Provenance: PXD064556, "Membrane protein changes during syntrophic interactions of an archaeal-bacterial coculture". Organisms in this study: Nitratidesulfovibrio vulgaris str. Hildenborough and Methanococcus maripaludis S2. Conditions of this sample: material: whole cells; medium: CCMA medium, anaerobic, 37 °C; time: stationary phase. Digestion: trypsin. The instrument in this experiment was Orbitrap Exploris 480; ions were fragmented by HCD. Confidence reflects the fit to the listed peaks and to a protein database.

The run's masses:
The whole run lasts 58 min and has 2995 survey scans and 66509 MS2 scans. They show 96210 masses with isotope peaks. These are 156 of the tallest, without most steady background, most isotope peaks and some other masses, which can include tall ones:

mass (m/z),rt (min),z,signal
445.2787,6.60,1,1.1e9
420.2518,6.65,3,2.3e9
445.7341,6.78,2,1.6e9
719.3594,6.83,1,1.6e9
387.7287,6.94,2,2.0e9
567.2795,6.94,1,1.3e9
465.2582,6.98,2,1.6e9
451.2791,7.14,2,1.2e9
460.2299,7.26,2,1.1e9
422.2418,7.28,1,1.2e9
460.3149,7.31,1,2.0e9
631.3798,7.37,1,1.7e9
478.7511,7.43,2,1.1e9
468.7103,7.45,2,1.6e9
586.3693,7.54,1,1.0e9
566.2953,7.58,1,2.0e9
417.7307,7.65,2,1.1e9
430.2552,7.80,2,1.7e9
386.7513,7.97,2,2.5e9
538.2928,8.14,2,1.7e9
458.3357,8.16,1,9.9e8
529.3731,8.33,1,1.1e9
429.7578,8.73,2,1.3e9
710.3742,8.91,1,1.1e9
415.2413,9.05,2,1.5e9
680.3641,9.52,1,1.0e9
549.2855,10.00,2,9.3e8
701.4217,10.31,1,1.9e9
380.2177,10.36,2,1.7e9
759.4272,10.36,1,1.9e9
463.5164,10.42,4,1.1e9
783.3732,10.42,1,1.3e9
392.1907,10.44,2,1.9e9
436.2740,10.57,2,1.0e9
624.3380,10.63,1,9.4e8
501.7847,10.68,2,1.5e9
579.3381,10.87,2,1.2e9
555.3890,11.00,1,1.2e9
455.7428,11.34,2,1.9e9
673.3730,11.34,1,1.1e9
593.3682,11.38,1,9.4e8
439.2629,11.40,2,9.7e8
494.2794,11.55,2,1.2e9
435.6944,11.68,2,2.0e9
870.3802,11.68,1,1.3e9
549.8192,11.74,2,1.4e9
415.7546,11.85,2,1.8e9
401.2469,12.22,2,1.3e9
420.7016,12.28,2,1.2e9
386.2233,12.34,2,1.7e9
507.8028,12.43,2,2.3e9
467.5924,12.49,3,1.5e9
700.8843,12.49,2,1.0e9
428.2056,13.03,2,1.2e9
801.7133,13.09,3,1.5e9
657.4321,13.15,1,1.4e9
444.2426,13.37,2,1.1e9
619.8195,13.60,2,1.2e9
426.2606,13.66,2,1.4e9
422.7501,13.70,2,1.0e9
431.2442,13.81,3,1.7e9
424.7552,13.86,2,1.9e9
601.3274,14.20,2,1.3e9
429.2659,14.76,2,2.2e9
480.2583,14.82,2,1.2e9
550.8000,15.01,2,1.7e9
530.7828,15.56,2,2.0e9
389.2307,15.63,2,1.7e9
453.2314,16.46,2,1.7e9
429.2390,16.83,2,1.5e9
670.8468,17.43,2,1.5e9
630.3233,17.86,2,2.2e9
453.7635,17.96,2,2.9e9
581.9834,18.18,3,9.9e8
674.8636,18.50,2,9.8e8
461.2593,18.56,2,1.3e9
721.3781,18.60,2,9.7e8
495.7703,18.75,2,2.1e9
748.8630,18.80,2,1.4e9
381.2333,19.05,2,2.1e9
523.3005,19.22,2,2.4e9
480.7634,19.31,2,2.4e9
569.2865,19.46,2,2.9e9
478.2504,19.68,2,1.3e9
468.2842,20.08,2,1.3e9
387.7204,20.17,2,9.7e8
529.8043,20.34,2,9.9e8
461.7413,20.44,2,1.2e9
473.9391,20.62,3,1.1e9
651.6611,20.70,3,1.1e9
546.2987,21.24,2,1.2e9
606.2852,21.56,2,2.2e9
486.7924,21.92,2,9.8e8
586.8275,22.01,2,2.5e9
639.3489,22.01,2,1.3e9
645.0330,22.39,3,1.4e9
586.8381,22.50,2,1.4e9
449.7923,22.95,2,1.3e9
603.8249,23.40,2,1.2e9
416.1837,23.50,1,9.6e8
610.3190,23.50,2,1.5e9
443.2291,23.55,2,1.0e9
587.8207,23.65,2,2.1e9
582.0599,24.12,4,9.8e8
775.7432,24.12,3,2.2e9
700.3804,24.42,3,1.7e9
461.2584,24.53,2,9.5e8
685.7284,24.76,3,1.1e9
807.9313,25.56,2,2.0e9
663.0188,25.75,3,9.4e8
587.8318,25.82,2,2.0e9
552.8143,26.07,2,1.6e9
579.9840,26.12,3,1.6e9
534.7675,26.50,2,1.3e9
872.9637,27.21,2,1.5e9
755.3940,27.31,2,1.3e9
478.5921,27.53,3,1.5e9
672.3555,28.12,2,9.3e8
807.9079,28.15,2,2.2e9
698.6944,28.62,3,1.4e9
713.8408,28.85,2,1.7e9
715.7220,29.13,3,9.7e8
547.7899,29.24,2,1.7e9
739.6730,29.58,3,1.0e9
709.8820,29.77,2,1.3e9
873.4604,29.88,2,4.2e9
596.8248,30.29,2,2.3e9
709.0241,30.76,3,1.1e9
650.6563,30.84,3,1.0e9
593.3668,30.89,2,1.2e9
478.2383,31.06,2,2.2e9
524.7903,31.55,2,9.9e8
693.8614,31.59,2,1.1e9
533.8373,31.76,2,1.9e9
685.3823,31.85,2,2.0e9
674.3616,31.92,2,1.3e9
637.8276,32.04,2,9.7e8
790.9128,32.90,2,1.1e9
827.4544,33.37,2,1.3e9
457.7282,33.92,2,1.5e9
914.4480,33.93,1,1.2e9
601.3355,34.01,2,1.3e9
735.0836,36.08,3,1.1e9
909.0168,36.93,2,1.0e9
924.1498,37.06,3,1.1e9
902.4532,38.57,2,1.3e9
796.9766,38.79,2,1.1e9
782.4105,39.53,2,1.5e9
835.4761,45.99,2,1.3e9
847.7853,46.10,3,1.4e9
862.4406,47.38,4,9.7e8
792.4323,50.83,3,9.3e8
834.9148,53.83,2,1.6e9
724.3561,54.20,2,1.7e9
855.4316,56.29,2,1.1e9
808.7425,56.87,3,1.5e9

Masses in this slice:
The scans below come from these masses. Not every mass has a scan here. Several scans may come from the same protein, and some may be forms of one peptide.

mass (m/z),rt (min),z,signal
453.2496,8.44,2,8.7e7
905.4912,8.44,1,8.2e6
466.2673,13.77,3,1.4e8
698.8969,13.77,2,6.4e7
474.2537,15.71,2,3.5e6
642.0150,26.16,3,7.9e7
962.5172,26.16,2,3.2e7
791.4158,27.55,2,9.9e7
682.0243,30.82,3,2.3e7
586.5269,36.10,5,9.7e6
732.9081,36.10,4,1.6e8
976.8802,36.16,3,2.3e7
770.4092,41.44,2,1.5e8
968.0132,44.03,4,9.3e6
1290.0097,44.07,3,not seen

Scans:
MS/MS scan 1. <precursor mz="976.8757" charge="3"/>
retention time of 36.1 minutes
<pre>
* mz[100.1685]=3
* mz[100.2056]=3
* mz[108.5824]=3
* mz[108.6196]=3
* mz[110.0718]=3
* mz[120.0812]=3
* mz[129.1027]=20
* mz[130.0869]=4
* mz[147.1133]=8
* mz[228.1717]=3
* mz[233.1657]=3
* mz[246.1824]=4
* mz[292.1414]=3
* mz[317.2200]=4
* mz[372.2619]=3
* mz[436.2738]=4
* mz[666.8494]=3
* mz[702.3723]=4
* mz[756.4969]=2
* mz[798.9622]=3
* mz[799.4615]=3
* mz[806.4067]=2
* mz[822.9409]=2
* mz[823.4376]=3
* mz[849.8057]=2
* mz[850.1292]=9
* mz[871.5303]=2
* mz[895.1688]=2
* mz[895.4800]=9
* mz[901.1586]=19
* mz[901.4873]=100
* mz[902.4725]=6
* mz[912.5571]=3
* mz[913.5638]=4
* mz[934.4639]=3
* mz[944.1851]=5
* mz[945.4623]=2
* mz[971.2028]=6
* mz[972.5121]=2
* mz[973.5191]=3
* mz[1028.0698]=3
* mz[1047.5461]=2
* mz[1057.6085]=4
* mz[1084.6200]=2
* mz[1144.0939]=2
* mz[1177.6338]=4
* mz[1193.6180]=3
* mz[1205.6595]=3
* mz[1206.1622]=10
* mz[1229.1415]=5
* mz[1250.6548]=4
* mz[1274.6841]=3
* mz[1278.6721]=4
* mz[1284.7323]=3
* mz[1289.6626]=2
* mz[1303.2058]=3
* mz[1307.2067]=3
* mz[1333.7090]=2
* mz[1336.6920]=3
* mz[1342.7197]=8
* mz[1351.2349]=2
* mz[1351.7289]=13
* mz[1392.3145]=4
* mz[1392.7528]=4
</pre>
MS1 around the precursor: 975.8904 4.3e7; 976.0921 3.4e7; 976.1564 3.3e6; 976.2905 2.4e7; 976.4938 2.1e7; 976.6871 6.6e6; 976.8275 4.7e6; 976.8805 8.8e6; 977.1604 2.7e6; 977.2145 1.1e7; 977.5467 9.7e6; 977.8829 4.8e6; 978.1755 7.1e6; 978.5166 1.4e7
Plausible peptides:
1. VKPGHGGEIQLTDALQNLADDRGLLAVK (90%)
Peak identities:
m/z 110.07: imm. H
m/z 129.10: y1-H2O
m/z 130.09: y1-NH3
m/z 147.11: y1
m/z 228.17: b2
m/z 246.18: y2
m/z 292.14: int. PGH
m/z 317.22: y3
m/z 436.27: y8++
m/z 666.85: b13++
m/z 702.37: b14++
m/z 798.96: y15++
m/z 799.46: y15++ isotope
m/z 822.94: b16++
m/z 823.44: b16++ isotope
m/z 871.53: y8
m/z 971.20: p-NH3+++
m/z 1057.61: y10
m/z 1193.62: b23++
m/z 1205.66: y23++
m/z 1284.73: y12
m/z 1333.71: b26-NH3++
m/z 1342.72: y26-NH3++
m/z 1351.23: y26++

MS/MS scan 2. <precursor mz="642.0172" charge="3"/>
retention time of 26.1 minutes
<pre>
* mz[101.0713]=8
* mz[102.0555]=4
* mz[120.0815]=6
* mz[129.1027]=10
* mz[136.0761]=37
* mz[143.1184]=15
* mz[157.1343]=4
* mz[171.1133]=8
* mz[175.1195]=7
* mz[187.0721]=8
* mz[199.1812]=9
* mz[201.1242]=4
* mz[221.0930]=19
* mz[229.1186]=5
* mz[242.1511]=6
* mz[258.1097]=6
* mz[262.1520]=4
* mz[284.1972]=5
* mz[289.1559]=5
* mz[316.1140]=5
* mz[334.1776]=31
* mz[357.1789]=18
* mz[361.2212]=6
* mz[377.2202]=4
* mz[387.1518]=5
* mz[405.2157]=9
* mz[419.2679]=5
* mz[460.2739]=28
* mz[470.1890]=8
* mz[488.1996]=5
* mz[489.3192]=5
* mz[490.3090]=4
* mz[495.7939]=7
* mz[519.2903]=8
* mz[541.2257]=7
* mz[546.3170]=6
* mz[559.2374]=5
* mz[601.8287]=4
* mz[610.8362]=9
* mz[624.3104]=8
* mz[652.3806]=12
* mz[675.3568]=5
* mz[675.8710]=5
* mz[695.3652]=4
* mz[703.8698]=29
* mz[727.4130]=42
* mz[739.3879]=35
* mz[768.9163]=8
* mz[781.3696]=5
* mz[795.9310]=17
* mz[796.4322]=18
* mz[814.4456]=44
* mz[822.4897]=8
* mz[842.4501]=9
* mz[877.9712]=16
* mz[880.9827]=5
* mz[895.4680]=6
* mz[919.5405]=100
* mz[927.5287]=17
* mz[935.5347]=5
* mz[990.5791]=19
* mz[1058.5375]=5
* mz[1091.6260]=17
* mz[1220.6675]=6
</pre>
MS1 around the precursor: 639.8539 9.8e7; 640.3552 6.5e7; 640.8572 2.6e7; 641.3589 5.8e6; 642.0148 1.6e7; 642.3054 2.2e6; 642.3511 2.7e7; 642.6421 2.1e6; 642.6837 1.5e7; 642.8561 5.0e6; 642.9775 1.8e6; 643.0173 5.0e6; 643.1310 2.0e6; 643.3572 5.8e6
Plausible peptides:
1. YGIIAGEETAPGIYKVSR (99%)
Peak identities:
m/z 102.06: imm. E
m/z 136.08: imm. Y
m/z 143.12: int. GI-CO
m/z 171.11: int. GI
m/z 175.12: y1
m/z 187.07: int. GE
m/z 221.09: b2
m/z 242.15: int. IAG
m/z 258.11: int. AGE
m/z 262.15: y2
m/z 284.20: int. GII
m/z 316.11: int. GEE
m/z 334.18: b3
m/z 361.22: y3
m/z 387.15: int. AGEE
m/z 460.27: y8++
m/z 489.32: y4
m/z 495.79: y9++
m/z 546.32: y10++
m/z 601.83: y11-H2O++
m/z 610.84: y11++
m/z 652.38: y5
m/z 675.36: y12++
m/z 703.87: y13++
m/z 739.39: y14++
m/z 795.93: y15++
m/z 796.43: y15++ isotope
m/z 822.49: y7
m/z 880.98: y17++
m/z 919.54: y8
m/z 990.58: y9
m/z 1091.63: y10
m/z 1220.67: y11

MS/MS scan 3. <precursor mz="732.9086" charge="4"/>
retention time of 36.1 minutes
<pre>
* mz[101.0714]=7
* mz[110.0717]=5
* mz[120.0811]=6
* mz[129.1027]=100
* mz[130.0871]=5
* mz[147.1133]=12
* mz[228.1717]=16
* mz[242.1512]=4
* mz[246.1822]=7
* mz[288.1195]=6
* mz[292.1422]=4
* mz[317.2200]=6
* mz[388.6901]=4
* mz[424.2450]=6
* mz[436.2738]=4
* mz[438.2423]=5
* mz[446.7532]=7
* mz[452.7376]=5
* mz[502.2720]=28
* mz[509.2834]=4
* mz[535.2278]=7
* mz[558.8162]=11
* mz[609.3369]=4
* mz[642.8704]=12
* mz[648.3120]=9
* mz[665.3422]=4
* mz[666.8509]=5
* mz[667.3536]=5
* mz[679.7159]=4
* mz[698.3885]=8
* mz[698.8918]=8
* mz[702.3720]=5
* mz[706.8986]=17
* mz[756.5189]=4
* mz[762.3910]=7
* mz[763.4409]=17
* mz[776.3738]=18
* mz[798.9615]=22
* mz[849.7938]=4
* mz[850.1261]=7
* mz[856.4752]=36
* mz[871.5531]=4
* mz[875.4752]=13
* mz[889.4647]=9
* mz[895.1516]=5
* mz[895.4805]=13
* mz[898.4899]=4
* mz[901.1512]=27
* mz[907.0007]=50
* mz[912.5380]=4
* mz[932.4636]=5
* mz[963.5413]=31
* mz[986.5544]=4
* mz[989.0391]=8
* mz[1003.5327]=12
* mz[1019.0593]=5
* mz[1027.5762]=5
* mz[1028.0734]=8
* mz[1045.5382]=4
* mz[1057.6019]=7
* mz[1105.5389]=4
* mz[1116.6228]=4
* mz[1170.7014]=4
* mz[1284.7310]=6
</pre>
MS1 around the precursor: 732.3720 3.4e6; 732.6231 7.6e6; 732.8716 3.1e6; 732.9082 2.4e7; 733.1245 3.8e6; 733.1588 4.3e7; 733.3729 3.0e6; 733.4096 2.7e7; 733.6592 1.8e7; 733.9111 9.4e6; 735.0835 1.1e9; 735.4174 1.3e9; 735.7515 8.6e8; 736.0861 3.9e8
The same neutral mass as scan 1, in a different charge state and at about the same time. Shared peaks include scan 1's b14++, y1, y2, y3, y8++, y10, y12 and y15++.
Plausible peptides:
1. VKPGHGGEIQLTDALQNLADDRGLLAVK (99%)
Peak identities:
m/z 101.07: imm. Q
m/z 110.07: imm. H
m/z 129.10: y1-H2O
m/z 130.09: y1-NH3
m/z 147.11: y1
m/z 228.17: b2
m/z 242.15: int. IQ
m/z 246.18: y2
m/z 288.12: int. TDA
m/z 292.14: int. PGH
m/z 317.22: y3
m/z 436.27: y8++
m/z 438.24: b9++
m/z 502.27: b10++
m/z 535.23: int. PGHGGE
m/z 558.82: b11++
m/z 609.34: b12++
m/z 642.87: y12++
m/z 666.85: b13++
m/z 667.35: b13++ isotope
m/z 698.39: y13-NH3++
m/z 698.89: y13-NH3++ isotope
m/z 702.37: b14++
m/z 706.90: y13++
m/z 756.52: y7
m/z 762.39: b8
m/z 763.44: y14++
m/z 798.96: y15++
m/z 849.79: y24+++
m/z 850.13: y24+++ isotope
m/z 856.48: y16++
m/z 875.48: b9
m/z 895.15: b26+++
m/z 895.48: b26+++ isotope
m/z 898.49: y17-NH3++
m/z 901.15: y26+++
m/z 907.00: y17++
m/z 963.54: y18++
m/z 1003.53: b10
m/z 1019.06: y19-NH3++
m/z 1027.58: y19++
m/z 1028.07: y19++ isotope
m/z 1057.60: y10
m/z 1116.62: b11
m/z 1170.70: y11
m/z 1284.73: y12

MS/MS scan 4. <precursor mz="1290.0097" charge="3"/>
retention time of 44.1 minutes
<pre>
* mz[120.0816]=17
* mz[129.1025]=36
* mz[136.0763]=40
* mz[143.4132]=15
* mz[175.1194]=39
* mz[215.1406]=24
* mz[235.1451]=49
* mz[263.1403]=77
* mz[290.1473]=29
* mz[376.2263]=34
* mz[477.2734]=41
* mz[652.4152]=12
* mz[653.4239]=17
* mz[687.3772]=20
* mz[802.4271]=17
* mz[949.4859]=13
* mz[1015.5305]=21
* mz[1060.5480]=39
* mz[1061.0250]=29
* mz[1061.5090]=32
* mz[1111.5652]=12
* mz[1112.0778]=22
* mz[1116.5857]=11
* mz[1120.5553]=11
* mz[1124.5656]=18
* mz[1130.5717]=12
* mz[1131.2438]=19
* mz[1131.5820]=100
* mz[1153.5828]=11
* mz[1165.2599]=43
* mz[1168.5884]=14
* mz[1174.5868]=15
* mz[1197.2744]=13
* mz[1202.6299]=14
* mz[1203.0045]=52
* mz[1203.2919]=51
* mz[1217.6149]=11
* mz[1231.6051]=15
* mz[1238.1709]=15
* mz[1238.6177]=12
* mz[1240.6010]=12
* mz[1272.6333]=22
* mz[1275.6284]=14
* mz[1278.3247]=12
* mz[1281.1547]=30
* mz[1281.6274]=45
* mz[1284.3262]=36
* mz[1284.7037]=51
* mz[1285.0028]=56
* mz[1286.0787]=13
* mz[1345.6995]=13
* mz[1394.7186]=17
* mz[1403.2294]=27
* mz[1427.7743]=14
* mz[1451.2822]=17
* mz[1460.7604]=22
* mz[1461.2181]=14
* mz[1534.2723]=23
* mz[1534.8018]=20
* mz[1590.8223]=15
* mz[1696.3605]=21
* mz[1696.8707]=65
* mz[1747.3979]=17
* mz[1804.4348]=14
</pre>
Plausible peptides:
1. YVLTPDIFDSLEKVKPGHGGEIQLTDALQNLADDR (90%)
Peak identities:
m/z 120.08: imm. F
m/z 136.08: imm. Y
m/z 175.12: y1
m/z 235.15: a2
m/z 263.14: b2
m/z 290.15: y2
m/z 376.23: b3
m/z 477.27: b4
m/z 802.43: b7
m/z 949.49: b8
m/z 1015.53: y9
m/z 1124.57: y21++
m/z 1202.63: y33+++
m/z 1231.61: y11
m/z 1238.17: y23++
m/z 1284.33: p-NH3+++
m/z 1696.36: y31++
m/z 1696.87: b31++

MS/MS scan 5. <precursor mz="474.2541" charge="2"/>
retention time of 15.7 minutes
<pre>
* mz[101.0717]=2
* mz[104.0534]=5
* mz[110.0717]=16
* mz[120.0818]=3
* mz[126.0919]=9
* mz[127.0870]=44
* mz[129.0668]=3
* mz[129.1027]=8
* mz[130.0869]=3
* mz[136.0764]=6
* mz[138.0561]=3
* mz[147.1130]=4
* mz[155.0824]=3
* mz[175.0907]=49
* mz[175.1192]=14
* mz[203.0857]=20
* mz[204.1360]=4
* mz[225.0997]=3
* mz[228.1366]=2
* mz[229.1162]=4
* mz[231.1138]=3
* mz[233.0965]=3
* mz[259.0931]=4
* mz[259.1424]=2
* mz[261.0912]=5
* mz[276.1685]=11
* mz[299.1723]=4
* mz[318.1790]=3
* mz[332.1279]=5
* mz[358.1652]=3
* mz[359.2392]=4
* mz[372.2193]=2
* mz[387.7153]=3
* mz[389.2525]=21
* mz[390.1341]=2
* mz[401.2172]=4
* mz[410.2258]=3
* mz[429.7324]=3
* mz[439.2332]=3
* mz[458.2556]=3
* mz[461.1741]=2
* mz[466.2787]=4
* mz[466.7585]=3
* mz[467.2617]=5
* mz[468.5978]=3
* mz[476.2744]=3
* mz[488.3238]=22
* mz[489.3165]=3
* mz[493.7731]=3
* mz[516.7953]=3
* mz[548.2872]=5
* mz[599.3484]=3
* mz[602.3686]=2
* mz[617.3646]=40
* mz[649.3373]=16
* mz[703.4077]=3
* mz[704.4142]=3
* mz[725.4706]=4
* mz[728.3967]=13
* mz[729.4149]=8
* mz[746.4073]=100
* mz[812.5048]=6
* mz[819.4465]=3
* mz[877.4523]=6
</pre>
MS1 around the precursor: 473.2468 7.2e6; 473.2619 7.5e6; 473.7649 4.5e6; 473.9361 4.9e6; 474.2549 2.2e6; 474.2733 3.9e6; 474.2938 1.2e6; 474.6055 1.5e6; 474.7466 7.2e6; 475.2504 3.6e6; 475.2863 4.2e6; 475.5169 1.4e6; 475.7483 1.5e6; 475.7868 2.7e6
Plausible peptides:
1. AGK(ac)TEMLR (60%)
Peak identities:
m/z 101.07: a2
m/z 104.05: imm. M
m/z 126.09: imm. K(ac)-NH3
m/z 129.07: b2
m/z 175.12: y1
m/z 299.17: b3
m/z 401.22: y6-H2O++
m/z 410.23: y6++
m/z 429.73: y7-H2O++
m/z 548.29: y4
m/z 649.34: y5
m/z 819.45: y6

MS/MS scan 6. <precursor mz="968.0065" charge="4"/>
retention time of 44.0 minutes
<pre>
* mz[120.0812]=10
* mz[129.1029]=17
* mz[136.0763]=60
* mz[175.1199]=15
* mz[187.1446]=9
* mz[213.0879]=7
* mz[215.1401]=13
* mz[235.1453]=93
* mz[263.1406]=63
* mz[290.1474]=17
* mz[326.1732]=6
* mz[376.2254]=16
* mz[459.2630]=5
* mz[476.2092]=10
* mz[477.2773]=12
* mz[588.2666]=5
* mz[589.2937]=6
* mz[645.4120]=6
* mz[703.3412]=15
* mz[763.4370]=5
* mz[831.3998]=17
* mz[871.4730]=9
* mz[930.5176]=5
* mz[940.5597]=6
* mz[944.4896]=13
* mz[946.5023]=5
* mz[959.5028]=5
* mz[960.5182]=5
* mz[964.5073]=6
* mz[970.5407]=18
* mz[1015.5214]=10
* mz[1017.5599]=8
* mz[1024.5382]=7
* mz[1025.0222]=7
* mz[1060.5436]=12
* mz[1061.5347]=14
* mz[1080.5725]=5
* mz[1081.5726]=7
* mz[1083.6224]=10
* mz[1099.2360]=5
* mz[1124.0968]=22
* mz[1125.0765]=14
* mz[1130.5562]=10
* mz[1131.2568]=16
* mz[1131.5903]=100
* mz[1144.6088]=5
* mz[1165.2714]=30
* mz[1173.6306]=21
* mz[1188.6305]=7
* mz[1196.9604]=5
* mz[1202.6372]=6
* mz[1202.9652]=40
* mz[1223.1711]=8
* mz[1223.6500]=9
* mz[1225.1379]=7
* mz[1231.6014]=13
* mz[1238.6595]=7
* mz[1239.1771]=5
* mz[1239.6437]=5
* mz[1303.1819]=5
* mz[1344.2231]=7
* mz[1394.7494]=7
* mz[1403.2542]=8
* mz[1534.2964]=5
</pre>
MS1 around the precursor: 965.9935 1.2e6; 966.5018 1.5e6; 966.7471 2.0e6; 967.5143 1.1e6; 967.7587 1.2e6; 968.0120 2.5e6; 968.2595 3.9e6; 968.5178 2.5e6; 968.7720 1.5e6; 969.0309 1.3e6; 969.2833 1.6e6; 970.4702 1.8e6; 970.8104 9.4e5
Plausible peptides:
1. YVLTPDIFDSLEKVKPGHGGEIQLTDALQNLADDR picked at isotope +1 (55%)
2. YVLTPDIFDSLEKVKPGHGGEIQ(deam)LTDALQNLADDR (35%)
The extra dalton could be deamidation or an isotope peak.
Peak identities under the best match:
m/z 120.08: imm. F
m/z 136.08: imm. Y
m/z 175.12: y1
m/z 187.14: int. LT-CO
m/z 213.09: int. PD
m/z 215.14: int. LT
m/z 235.15: a2
m/z 263.14: b2
m/z 290.15: y2
m/z 326.17: int. PDI
m/z 376.23: b3
m/z 459.26: b4-H2O
m/z 476.21: y4
m/z 477.28: b4
m/z 588.27: int. PDIFD
m/z 589.29: y5
m/z 703.34: y6
m/z 831.40: y7
m/z 944.49: y8
m/z 1015.52: y9
m/z 1060.54: y29+++
m/z 1130.56: y10
m/z 1131.26: y31+++
m/z 1131.59: b31+++
m/z 1202.64: y33+++
m/z 1202.97: y33+++ isotope
m/z 1231.60: y11

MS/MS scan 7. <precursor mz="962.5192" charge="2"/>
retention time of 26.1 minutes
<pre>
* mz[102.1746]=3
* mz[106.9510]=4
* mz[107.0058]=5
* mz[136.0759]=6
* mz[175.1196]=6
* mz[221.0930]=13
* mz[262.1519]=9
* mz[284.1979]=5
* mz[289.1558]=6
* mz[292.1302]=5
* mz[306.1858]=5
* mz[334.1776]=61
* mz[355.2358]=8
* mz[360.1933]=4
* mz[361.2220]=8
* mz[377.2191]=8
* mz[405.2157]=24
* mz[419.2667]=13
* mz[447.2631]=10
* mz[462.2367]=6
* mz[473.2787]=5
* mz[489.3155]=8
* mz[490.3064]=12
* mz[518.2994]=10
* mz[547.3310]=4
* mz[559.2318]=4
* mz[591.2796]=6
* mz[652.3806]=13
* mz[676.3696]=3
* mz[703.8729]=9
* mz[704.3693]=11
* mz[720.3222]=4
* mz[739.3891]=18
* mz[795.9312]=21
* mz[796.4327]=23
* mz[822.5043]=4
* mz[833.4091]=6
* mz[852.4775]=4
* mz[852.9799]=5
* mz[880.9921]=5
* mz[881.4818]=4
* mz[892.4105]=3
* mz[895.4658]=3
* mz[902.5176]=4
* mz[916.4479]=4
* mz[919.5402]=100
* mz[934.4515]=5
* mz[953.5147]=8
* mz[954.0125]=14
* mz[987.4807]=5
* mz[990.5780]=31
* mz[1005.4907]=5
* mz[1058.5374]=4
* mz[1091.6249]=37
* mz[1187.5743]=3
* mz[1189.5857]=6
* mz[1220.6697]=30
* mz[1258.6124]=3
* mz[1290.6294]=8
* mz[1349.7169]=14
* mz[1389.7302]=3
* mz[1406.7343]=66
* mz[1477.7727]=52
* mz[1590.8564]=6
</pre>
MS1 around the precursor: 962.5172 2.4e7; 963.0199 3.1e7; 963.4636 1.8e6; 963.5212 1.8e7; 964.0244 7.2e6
The same neutral mass as scan 2, at another charge and at about the same time. Shared peaks include scan 2's y8, y9, y10, y11, y13++, y14++, y15++ and y17++.
Plausible peptides:
1. YGIIAGEETAPGIYKVSR (99%)
Peak identities:
m/z 136.08: imm. Y
m/z 175.12: y1
m/z 221.09: b2
m/z 262.15: y2
m/z 284.20: int. GII
m/z 306.19: a3
m/z 334.18: b3
m/z 355.24: int. GIIA
m/z 361.22: y3
m/z 419.27: a4
m/z 447.26: b4
m/z 489.32: y4
m/z 490.31: a5
m/z 518.30: b5
m/z 652.38: y5
m/z 676.37: a7
m/z 703.87: y13++
m/z 704.37: b7
m/z 739.39: y14++
m/z 795.93: y15++
m/z 796.43: y15++ isotope
m/z 833.41: b8
m/z 852.48: y16++
m/z 852.98: y16++ isotope
m/z 880.99: y17++
m/z 902.52: y8-NH3
m/z 916.45: b9-H2O
m/z 919.54: y8
m/z 934.45: b9
m/z 953.51: p-H2O++
m/z 954.01: p-NH3++
m/z 987.48: b10-H2O
m/z 990.58: y9
m/z 1005.49: b10
m/z 1091.62: y10
m/z 1220.67: y11
m/z 1349.72: y12
m/z 1406.73: y13
m/z 1477.77: y14
m/z 1590.86: y15
Likely interfering peptide: YSISDTAEYGDYVTGKR/2 at m/z 962.96, with y8 895.47, y9 1058.54, y10 1187.57, y11 1258.61

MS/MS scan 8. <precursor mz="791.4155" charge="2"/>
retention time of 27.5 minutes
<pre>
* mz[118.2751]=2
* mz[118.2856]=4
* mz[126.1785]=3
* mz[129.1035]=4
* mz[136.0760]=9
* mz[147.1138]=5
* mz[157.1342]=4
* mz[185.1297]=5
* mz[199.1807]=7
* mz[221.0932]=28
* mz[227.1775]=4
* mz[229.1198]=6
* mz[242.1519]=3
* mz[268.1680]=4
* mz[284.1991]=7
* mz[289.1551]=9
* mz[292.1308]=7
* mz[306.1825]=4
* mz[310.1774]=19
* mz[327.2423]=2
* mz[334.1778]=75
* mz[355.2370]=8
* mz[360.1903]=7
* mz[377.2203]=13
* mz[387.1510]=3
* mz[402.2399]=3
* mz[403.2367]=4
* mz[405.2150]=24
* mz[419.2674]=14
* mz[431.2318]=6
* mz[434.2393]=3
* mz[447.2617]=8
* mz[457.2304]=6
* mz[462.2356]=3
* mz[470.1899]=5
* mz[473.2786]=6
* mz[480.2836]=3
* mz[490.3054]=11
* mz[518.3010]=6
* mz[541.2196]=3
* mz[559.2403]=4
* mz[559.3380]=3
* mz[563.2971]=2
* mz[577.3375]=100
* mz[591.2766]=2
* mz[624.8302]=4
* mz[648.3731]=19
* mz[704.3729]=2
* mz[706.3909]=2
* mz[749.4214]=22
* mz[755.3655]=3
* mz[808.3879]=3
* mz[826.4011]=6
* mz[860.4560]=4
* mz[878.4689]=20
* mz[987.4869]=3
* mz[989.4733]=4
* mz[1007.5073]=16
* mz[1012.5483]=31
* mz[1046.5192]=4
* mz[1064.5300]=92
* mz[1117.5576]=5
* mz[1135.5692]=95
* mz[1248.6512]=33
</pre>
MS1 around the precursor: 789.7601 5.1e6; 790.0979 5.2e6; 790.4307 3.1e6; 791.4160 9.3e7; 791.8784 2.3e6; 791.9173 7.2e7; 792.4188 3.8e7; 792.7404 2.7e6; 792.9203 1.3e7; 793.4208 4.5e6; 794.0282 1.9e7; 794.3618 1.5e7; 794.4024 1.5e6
Compared with scan 7, the neutral mass is about 342.21 Da lighter. Shared peaks include that scan's b2, b3, b4 and b5. Moved by the same mass: scan 7's y4 to 147.11 (y1 here), y5 to 310.18 (y2 here), y8 to 577.34 (y5 here), y9 to 648.37 (y6 here), y10 to 749.42 (y7 here).
Plausible peptides:
1. YGIIAGEETAPGIYK (99%)
Peak identities:
m/z 129.10: y1-H2O
m/z 136.08: imm. Y
m/z 147.11: y1
m/z 157.13: int. IA-CO
m/z 185.13: int. IA
m/z 199.18: int. II-CO
m/z 221.09: b2
m/z 227.18: int. II
m/z 242.15: int. IAG
m/z 268.17: int. PGI
m/z 284.20: int. GII
m/z 306.18: a3
m/z 310.18: y2
m/z 334.18: b3
m/z 355.24: int. GIIA
m/z 387.15: int. AGEE
m/z 419.27: a4
m/z 431.23: int. PGIY
m/z 447.26: b4
m/z 480.28: y4
m/z 490.31: a5
m/z 518.30: b5
m/z 577.34: y5
m/z 624.83: y12++
m/z 648.37: y6
m/z 749.42: y7
m/z 860.46: y8-H2O
m/z 878.47: y8
m/z 987.49: b10-H2O
m/z 1007.51: y9
m/z 1046.52: y10-H2O
m/z 1064.53: y10
m/z 1117.56: y11-H2O
m/z 1135.57: y11
m/z 1248.65: y12

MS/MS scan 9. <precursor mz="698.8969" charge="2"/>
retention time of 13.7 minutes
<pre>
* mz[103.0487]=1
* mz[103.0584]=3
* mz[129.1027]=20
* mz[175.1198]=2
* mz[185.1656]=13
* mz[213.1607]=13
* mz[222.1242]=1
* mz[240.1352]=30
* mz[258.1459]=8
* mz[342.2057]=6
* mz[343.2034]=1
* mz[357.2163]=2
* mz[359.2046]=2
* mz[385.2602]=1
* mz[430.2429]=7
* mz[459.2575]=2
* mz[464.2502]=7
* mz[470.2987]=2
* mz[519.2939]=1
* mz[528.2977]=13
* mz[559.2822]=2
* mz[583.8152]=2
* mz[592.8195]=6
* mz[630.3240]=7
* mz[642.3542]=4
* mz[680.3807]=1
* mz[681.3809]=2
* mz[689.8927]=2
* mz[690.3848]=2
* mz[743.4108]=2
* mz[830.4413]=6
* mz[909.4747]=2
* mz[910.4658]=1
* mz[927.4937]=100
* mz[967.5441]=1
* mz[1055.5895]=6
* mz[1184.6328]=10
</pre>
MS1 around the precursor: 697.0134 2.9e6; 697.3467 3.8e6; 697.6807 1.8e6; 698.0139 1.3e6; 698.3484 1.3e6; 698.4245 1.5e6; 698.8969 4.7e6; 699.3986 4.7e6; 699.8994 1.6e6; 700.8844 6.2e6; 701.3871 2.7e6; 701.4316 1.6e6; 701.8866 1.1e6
Plausible peptides:
1. LVEKPSIAEAPSR (99%)
Peak identities:
m/z 175.12: y1
m/z 185.17: a2
m/z 213.16: b2
m/z 240.14: int. EK-H2O
m/z 258.15: int. EK
m/z 342.21: b3
m/z 357.22: int. VEK
m/z 359.20: y3
m/z 430.24: y4
m/z 464.25: y9++
m/z 470.30: b4
m/z 519.29: y10-H2O++
m/z 528.30: y10++
m/z 559.28: y5
m/z 583.82: y11-H2O++
m/z 592.82: y11++
m/z 630.32: y6
m/z 642.35: y12++
m/z 689.89: p-H2O++
m/z 690.38: p-NH3++
m/z 743.41: y7
m/z 830.44: y8
m/z 909.47: y9-H2O
m/z 910.47: y9-NH3
m/z 927.49: y9
m/z 967.54: b9
m/z 1055.59: y10
m/z 1184.63: y11

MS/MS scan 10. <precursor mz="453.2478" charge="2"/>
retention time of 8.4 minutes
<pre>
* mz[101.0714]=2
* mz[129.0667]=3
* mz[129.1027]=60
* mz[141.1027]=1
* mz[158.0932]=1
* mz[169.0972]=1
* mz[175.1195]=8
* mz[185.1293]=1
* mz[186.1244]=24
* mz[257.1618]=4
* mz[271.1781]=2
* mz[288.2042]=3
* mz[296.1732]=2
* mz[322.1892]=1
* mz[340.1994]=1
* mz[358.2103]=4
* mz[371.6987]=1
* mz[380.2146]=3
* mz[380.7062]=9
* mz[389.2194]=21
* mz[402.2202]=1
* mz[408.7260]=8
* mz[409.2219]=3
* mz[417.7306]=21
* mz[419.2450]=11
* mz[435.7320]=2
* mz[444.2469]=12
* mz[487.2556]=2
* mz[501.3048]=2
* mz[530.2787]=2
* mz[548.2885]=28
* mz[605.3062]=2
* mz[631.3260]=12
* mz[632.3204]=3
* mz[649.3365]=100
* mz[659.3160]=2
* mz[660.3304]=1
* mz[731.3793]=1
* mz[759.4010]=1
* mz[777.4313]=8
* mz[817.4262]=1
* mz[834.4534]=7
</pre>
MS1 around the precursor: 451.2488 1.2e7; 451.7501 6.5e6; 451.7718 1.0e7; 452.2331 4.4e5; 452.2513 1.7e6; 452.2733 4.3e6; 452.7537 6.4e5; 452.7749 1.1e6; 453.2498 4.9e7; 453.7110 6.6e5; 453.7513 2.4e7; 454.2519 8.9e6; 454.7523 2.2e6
Plausible peptides:
1. AGKTEMLR (99%)
Peak identities:
m/z 101.07: a2
m/z 129.07: b2
m/z 158.09: y1-NH3
m/z 175.12: y1
m/z 186.12: int. GK
m/z 257.16: b3
m/z 271.18: y2-NH3
m/z 288.20: y2
m/z 340.20: b4-H2O
m/z 358.21: b4
m/z 380.21: y6-H2O++
m/z 380.71: y6-NH3++
m/z 389.22: y6++
m/z 402.22: y3-NH3
m/z 408.73: y7-H2O++
m/z 409.22: y7-NH3++
m/z 417.73: y7++
m/z 419.25: y3
m/z 444.25: p-H2O++
m/z 487.26: b5
m/z 530.28: y4-H2O
m/z 548.29: y4
m/z 631.33: y5-H2O
m/z 649.34: y5
m/z 731.38: b7
m/z 777.43: y6
m/z 817.43: y7-NH3
m/z 834.45: y7

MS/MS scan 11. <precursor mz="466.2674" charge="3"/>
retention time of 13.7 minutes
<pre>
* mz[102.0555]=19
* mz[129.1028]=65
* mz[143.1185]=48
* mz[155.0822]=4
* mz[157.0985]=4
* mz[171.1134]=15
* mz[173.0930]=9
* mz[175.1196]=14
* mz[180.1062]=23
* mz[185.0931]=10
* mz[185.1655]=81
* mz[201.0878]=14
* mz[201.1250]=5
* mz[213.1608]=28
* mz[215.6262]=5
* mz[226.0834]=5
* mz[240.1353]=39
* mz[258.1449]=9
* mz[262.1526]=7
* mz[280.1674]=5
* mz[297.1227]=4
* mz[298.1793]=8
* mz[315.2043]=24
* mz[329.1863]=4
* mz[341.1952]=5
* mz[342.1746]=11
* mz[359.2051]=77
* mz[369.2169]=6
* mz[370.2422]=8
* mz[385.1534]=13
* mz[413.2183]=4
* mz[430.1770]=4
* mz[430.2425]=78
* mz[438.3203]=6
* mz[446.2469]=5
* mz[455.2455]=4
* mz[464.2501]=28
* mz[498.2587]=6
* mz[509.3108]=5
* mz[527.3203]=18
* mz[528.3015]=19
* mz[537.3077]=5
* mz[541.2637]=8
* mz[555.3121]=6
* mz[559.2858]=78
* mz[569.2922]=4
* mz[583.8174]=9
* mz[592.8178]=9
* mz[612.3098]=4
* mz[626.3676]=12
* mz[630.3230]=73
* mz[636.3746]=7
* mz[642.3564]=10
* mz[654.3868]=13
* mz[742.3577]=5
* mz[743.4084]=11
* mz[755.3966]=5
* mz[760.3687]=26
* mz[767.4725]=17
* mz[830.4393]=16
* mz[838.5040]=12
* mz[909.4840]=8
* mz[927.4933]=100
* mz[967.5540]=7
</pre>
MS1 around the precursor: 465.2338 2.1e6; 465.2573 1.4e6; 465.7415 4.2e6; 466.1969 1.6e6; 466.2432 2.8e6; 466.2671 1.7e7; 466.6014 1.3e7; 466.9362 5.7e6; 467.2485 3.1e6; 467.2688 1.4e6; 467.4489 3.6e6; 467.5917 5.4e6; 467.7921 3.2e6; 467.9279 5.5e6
Same neutral mass as scan 9, at another charge and at about the same time. The peaks in common include that scan's y6, y7, y8, y9, y9++, y10++, y11++ and y12++.
Plausible peptides:
1. LVEKPSIAEAPSR (99%)
Peak identities:
m/z 102.06: imm. E
m/z 157.10: int. PS-CO
m/z 173.09: int. AE-CO
m/z 175.12: y1
m/z 180.11: y3++
m/z 185.09: int. PS
m/z 185.17: a2
m/z 201.09: int. AE
m/z 201.13: int. SI
m/z 213.16: b2
m/z 215.63: y4++
m/z 240.14: int. EK-H2O
m/z 258.14: int. EK
m/z 262.15: y2
m/z 280.17: int. PSI-H2O
m/z 298.18: int. PSI
m/z 341.20: y3-H2O
m/z 342.17: y3-NH3
m/z 359.21: y3
m/z 369.22: int. PSIA
m/z 413.22: y4-NH3
m/z 430.24: y4
m/z 455.25: y9-H2O++
m/z 464.25: y9++
m/z 498.26: int. PSIAE
m/z 528.30: y10++
m/z 559.29: y5
m/z 569.29: int. PSIAEA
m/z 583.82: y11-H2O++
m/z 592.82: y11++
m/z 612.31: y6-H2O
m/z 630.32: y6
m/z 636.37: b6-H2O
m/z 642.36: y12++
m/z 654.39: b6
m/z 743.41: y7
m/z 767.47: b7
m/z 830.44: y8
m/z 838.50: b8
m/z 909.48: y9-H2O
m/z 927.49: y9
m/z 967.55: b9

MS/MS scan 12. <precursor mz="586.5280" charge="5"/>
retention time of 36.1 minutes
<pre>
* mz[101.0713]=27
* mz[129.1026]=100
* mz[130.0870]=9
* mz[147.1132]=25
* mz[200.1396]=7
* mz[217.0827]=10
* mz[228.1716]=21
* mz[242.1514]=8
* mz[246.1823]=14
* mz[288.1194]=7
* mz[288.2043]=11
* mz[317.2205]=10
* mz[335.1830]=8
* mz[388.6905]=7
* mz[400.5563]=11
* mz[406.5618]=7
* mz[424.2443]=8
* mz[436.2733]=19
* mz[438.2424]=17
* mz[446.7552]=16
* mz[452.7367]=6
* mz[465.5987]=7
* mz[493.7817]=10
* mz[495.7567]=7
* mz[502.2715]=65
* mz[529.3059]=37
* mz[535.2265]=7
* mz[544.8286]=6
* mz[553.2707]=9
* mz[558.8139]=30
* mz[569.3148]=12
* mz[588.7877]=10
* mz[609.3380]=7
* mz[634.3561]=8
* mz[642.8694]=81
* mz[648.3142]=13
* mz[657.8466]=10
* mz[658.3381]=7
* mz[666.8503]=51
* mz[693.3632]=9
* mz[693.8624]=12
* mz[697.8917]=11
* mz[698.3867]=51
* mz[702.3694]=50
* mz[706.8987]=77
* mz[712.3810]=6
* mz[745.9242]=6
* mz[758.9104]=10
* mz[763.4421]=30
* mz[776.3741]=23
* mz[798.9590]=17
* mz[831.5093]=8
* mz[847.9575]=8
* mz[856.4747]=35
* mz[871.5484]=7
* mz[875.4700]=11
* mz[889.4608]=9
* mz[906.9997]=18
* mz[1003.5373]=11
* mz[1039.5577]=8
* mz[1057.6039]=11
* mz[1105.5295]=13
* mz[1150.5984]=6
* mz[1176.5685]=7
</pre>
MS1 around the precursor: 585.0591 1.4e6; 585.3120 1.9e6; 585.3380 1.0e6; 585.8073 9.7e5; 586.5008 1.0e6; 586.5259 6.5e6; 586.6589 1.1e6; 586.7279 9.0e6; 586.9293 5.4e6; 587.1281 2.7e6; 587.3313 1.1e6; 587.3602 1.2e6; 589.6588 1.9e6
Same neutral mass as scan 1, in a different charge state and at about the same time. The peaks in common include that scan's b13++, b14++, y1, y2, y3, y8++, y10 and y15++.
Plausible peptides:
1. VKPGHGGEIQLTDALQNLADDRGLLAVK (99%)
Peak identities:
m/z 101.07: imm. Q
m/z 129.10: y1-H2O
m/z 130.09: y1-NH3
m/z 147.11: y1
m/z 217.08: int. TD
m/z 228.17: b2
m/z 242.15: int. IQ
m/z 246.18: y2
m/z 288.12: int. TDA
m/z 317.22: y3
m/z 335.18: b10+++
m/z 406.56: b12+++
m/z 436.27: y8++
m/z 438.24: b9++
m/z 493.78: y9++
m/z 502.27: b10++
m/z 529.31: y10++
m/z 535.23: int. PGHGGE
m/z 558.81: b11++
m/z 609.34: b12++
m/z 634.36: y12-NH3++
m/z 642.87: y12++
m/z 657.85: b13-H2O++
m/z 658.34: b13-NH3++
m/z 666.85: b13++
m/z 693.36: b14-H2O++
m/z 693.86: b14-NH3++
m/z 697.89: y13-H2O++
m/z 698.39: y13-NH3++
m/z 702.37: b14++
m/z 706.90: y13++
m/z 758.91: b15++
m/z 763.44: y14++
m/z 798.96: y15++
m/z 847.96: y16-NH3++
m/z 856.47: y16++
m/z 875.47: b9
m/z 907.00: y17++
m/z 1003.54: b10
m/z 1057.60: y10

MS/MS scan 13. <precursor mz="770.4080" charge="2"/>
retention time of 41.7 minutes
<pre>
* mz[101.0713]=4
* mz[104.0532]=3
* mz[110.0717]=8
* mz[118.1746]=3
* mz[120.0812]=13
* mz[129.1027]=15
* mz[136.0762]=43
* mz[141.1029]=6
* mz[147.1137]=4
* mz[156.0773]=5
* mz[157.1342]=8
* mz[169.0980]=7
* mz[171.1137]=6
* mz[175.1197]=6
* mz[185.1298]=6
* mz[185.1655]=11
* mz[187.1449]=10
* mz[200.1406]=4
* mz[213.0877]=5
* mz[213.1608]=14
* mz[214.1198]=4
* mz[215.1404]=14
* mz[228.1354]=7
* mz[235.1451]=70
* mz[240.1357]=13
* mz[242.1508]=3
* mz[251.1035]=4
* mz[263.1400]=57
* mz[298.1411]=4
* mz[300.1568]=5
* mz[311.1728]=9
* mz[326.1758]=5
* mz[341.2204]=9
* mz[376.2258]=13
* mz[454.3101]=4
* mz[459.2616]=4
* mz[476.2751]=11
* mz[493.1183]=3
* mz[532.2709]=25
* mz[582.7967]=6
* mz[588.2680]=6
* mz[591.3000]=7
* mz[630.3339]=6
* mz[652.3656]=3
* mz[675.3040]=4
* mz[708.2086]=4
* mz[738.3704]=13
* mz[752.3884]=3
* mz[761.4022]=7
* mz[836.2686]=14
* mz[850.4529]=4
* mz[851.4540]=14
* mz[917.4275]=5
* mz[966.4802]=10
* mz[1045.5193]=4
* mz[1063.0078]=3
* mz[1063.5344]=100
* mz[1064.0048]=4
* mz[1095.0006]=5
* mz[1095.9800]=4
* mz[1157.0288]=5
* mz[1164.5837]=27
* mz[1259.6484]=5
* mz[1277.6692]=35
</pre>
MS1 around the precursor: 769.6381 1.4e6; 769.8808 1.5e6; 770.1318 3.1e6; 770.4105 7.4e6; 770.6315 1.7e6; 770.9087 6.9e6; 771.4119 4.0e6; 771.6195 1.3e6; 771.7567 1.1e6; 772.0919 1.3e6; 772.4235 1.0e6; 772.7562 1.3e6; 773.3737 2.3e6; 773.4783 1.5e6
Compared with scan 4, this peptide measures about 2328.21 Da lighter. Recurring here: scan 4's b2 and b3. Moved by the same mass, divided by the ion's charge: scan 4's y31++ to 532.27 (y9++ here).
Plausible peptides:
1. YVLTPDIFDSLEK (99%)
Peak identities:
m/z 120.08: imm. F
m/z 129.10: y1-H2O
m/z 136.08: imm. Y
m/z 147.11: y1
m/z 185.17: int. VL-CO
m/z 187.14: int. LT-CO
m/z 213.09: int. PD
m/z 213.16: int. VL
m/z 215.14: int. LT
m/z 235.15: a2
m/z 263.14: b2
m/z 376.23: b3
m/z 459.26: b4-H2O
m/z 476.28: y4
m/z 532.27: y9++
m/z 582.80: y10++
m/z 588.27: int. PDIFD
m/z 591.30: y5
m/z 630.33: y11-H2O++
m/z 675.30: int. PDIFDS
m/z 738.37: y6
m/z 761.40: p-H2O++
m/z 851.45: y7
m/z 966.48: y8
m/z 1045.52: y9-H2O
m/z 1063.53: y9
m/z 1164.58: y10
m/z 1259.65: y11-H2O
m/z 1277.67: y11

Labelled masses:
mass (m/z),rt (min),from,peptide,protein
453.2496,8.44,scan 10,AGKTEMLR,galU
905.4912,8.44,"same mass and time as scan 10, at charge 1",AGKTEMLR,galU
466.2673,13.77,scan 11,LVEKPSIAEAPSR,galU
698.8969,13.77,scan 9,LVEKPSIAEAPSR,galU
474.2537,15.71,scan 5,AGK(ac)TEMLR (uncertain),"galU, if the peptide is right"
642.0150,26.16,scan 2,YGIIAGEETAPGIYKVSR,galU
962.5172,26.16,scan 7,YGIIAGEETAPGIYKVSR,galU
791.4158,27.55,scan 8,YGIIAGEETAPGIYK,galU
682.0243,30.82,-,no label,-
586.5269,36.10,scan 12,VKPGHGGEIQLTDALQNLADDRGLLAVK,galU
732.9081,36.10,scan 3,VKPGHGGEIQLTDALQNLADDRGLLAVK,galU
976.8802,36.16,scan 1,VKPGHGGEIQLTDALQNLADDRGLLAVK,galU
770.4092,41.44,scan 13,YVLTPDIFDSLEK,galU
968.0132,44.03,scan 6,YVLTPDIFDSLEKVKPGHGGEIQLTDALQNLADDR picked at isotope +1 (uncertain),galU
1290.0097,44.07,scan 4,YVLTPDIFDSLEKVKPGHGGEIQLTDALQNLADDR,galU

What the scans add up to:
- Scans 1, 2, 3, 4, 6, 7, 8, 9, 10, 11, 12 and 13: 7 peptides of UTP--glucose-1-phosphate uridylyltransferase (galU, Q72CK0, Nitratidesulfovibrio vulgaris). These scans cover residues 82-89, 171-201 and 208-248 of its 292 residues. Scan 5 may belong here too.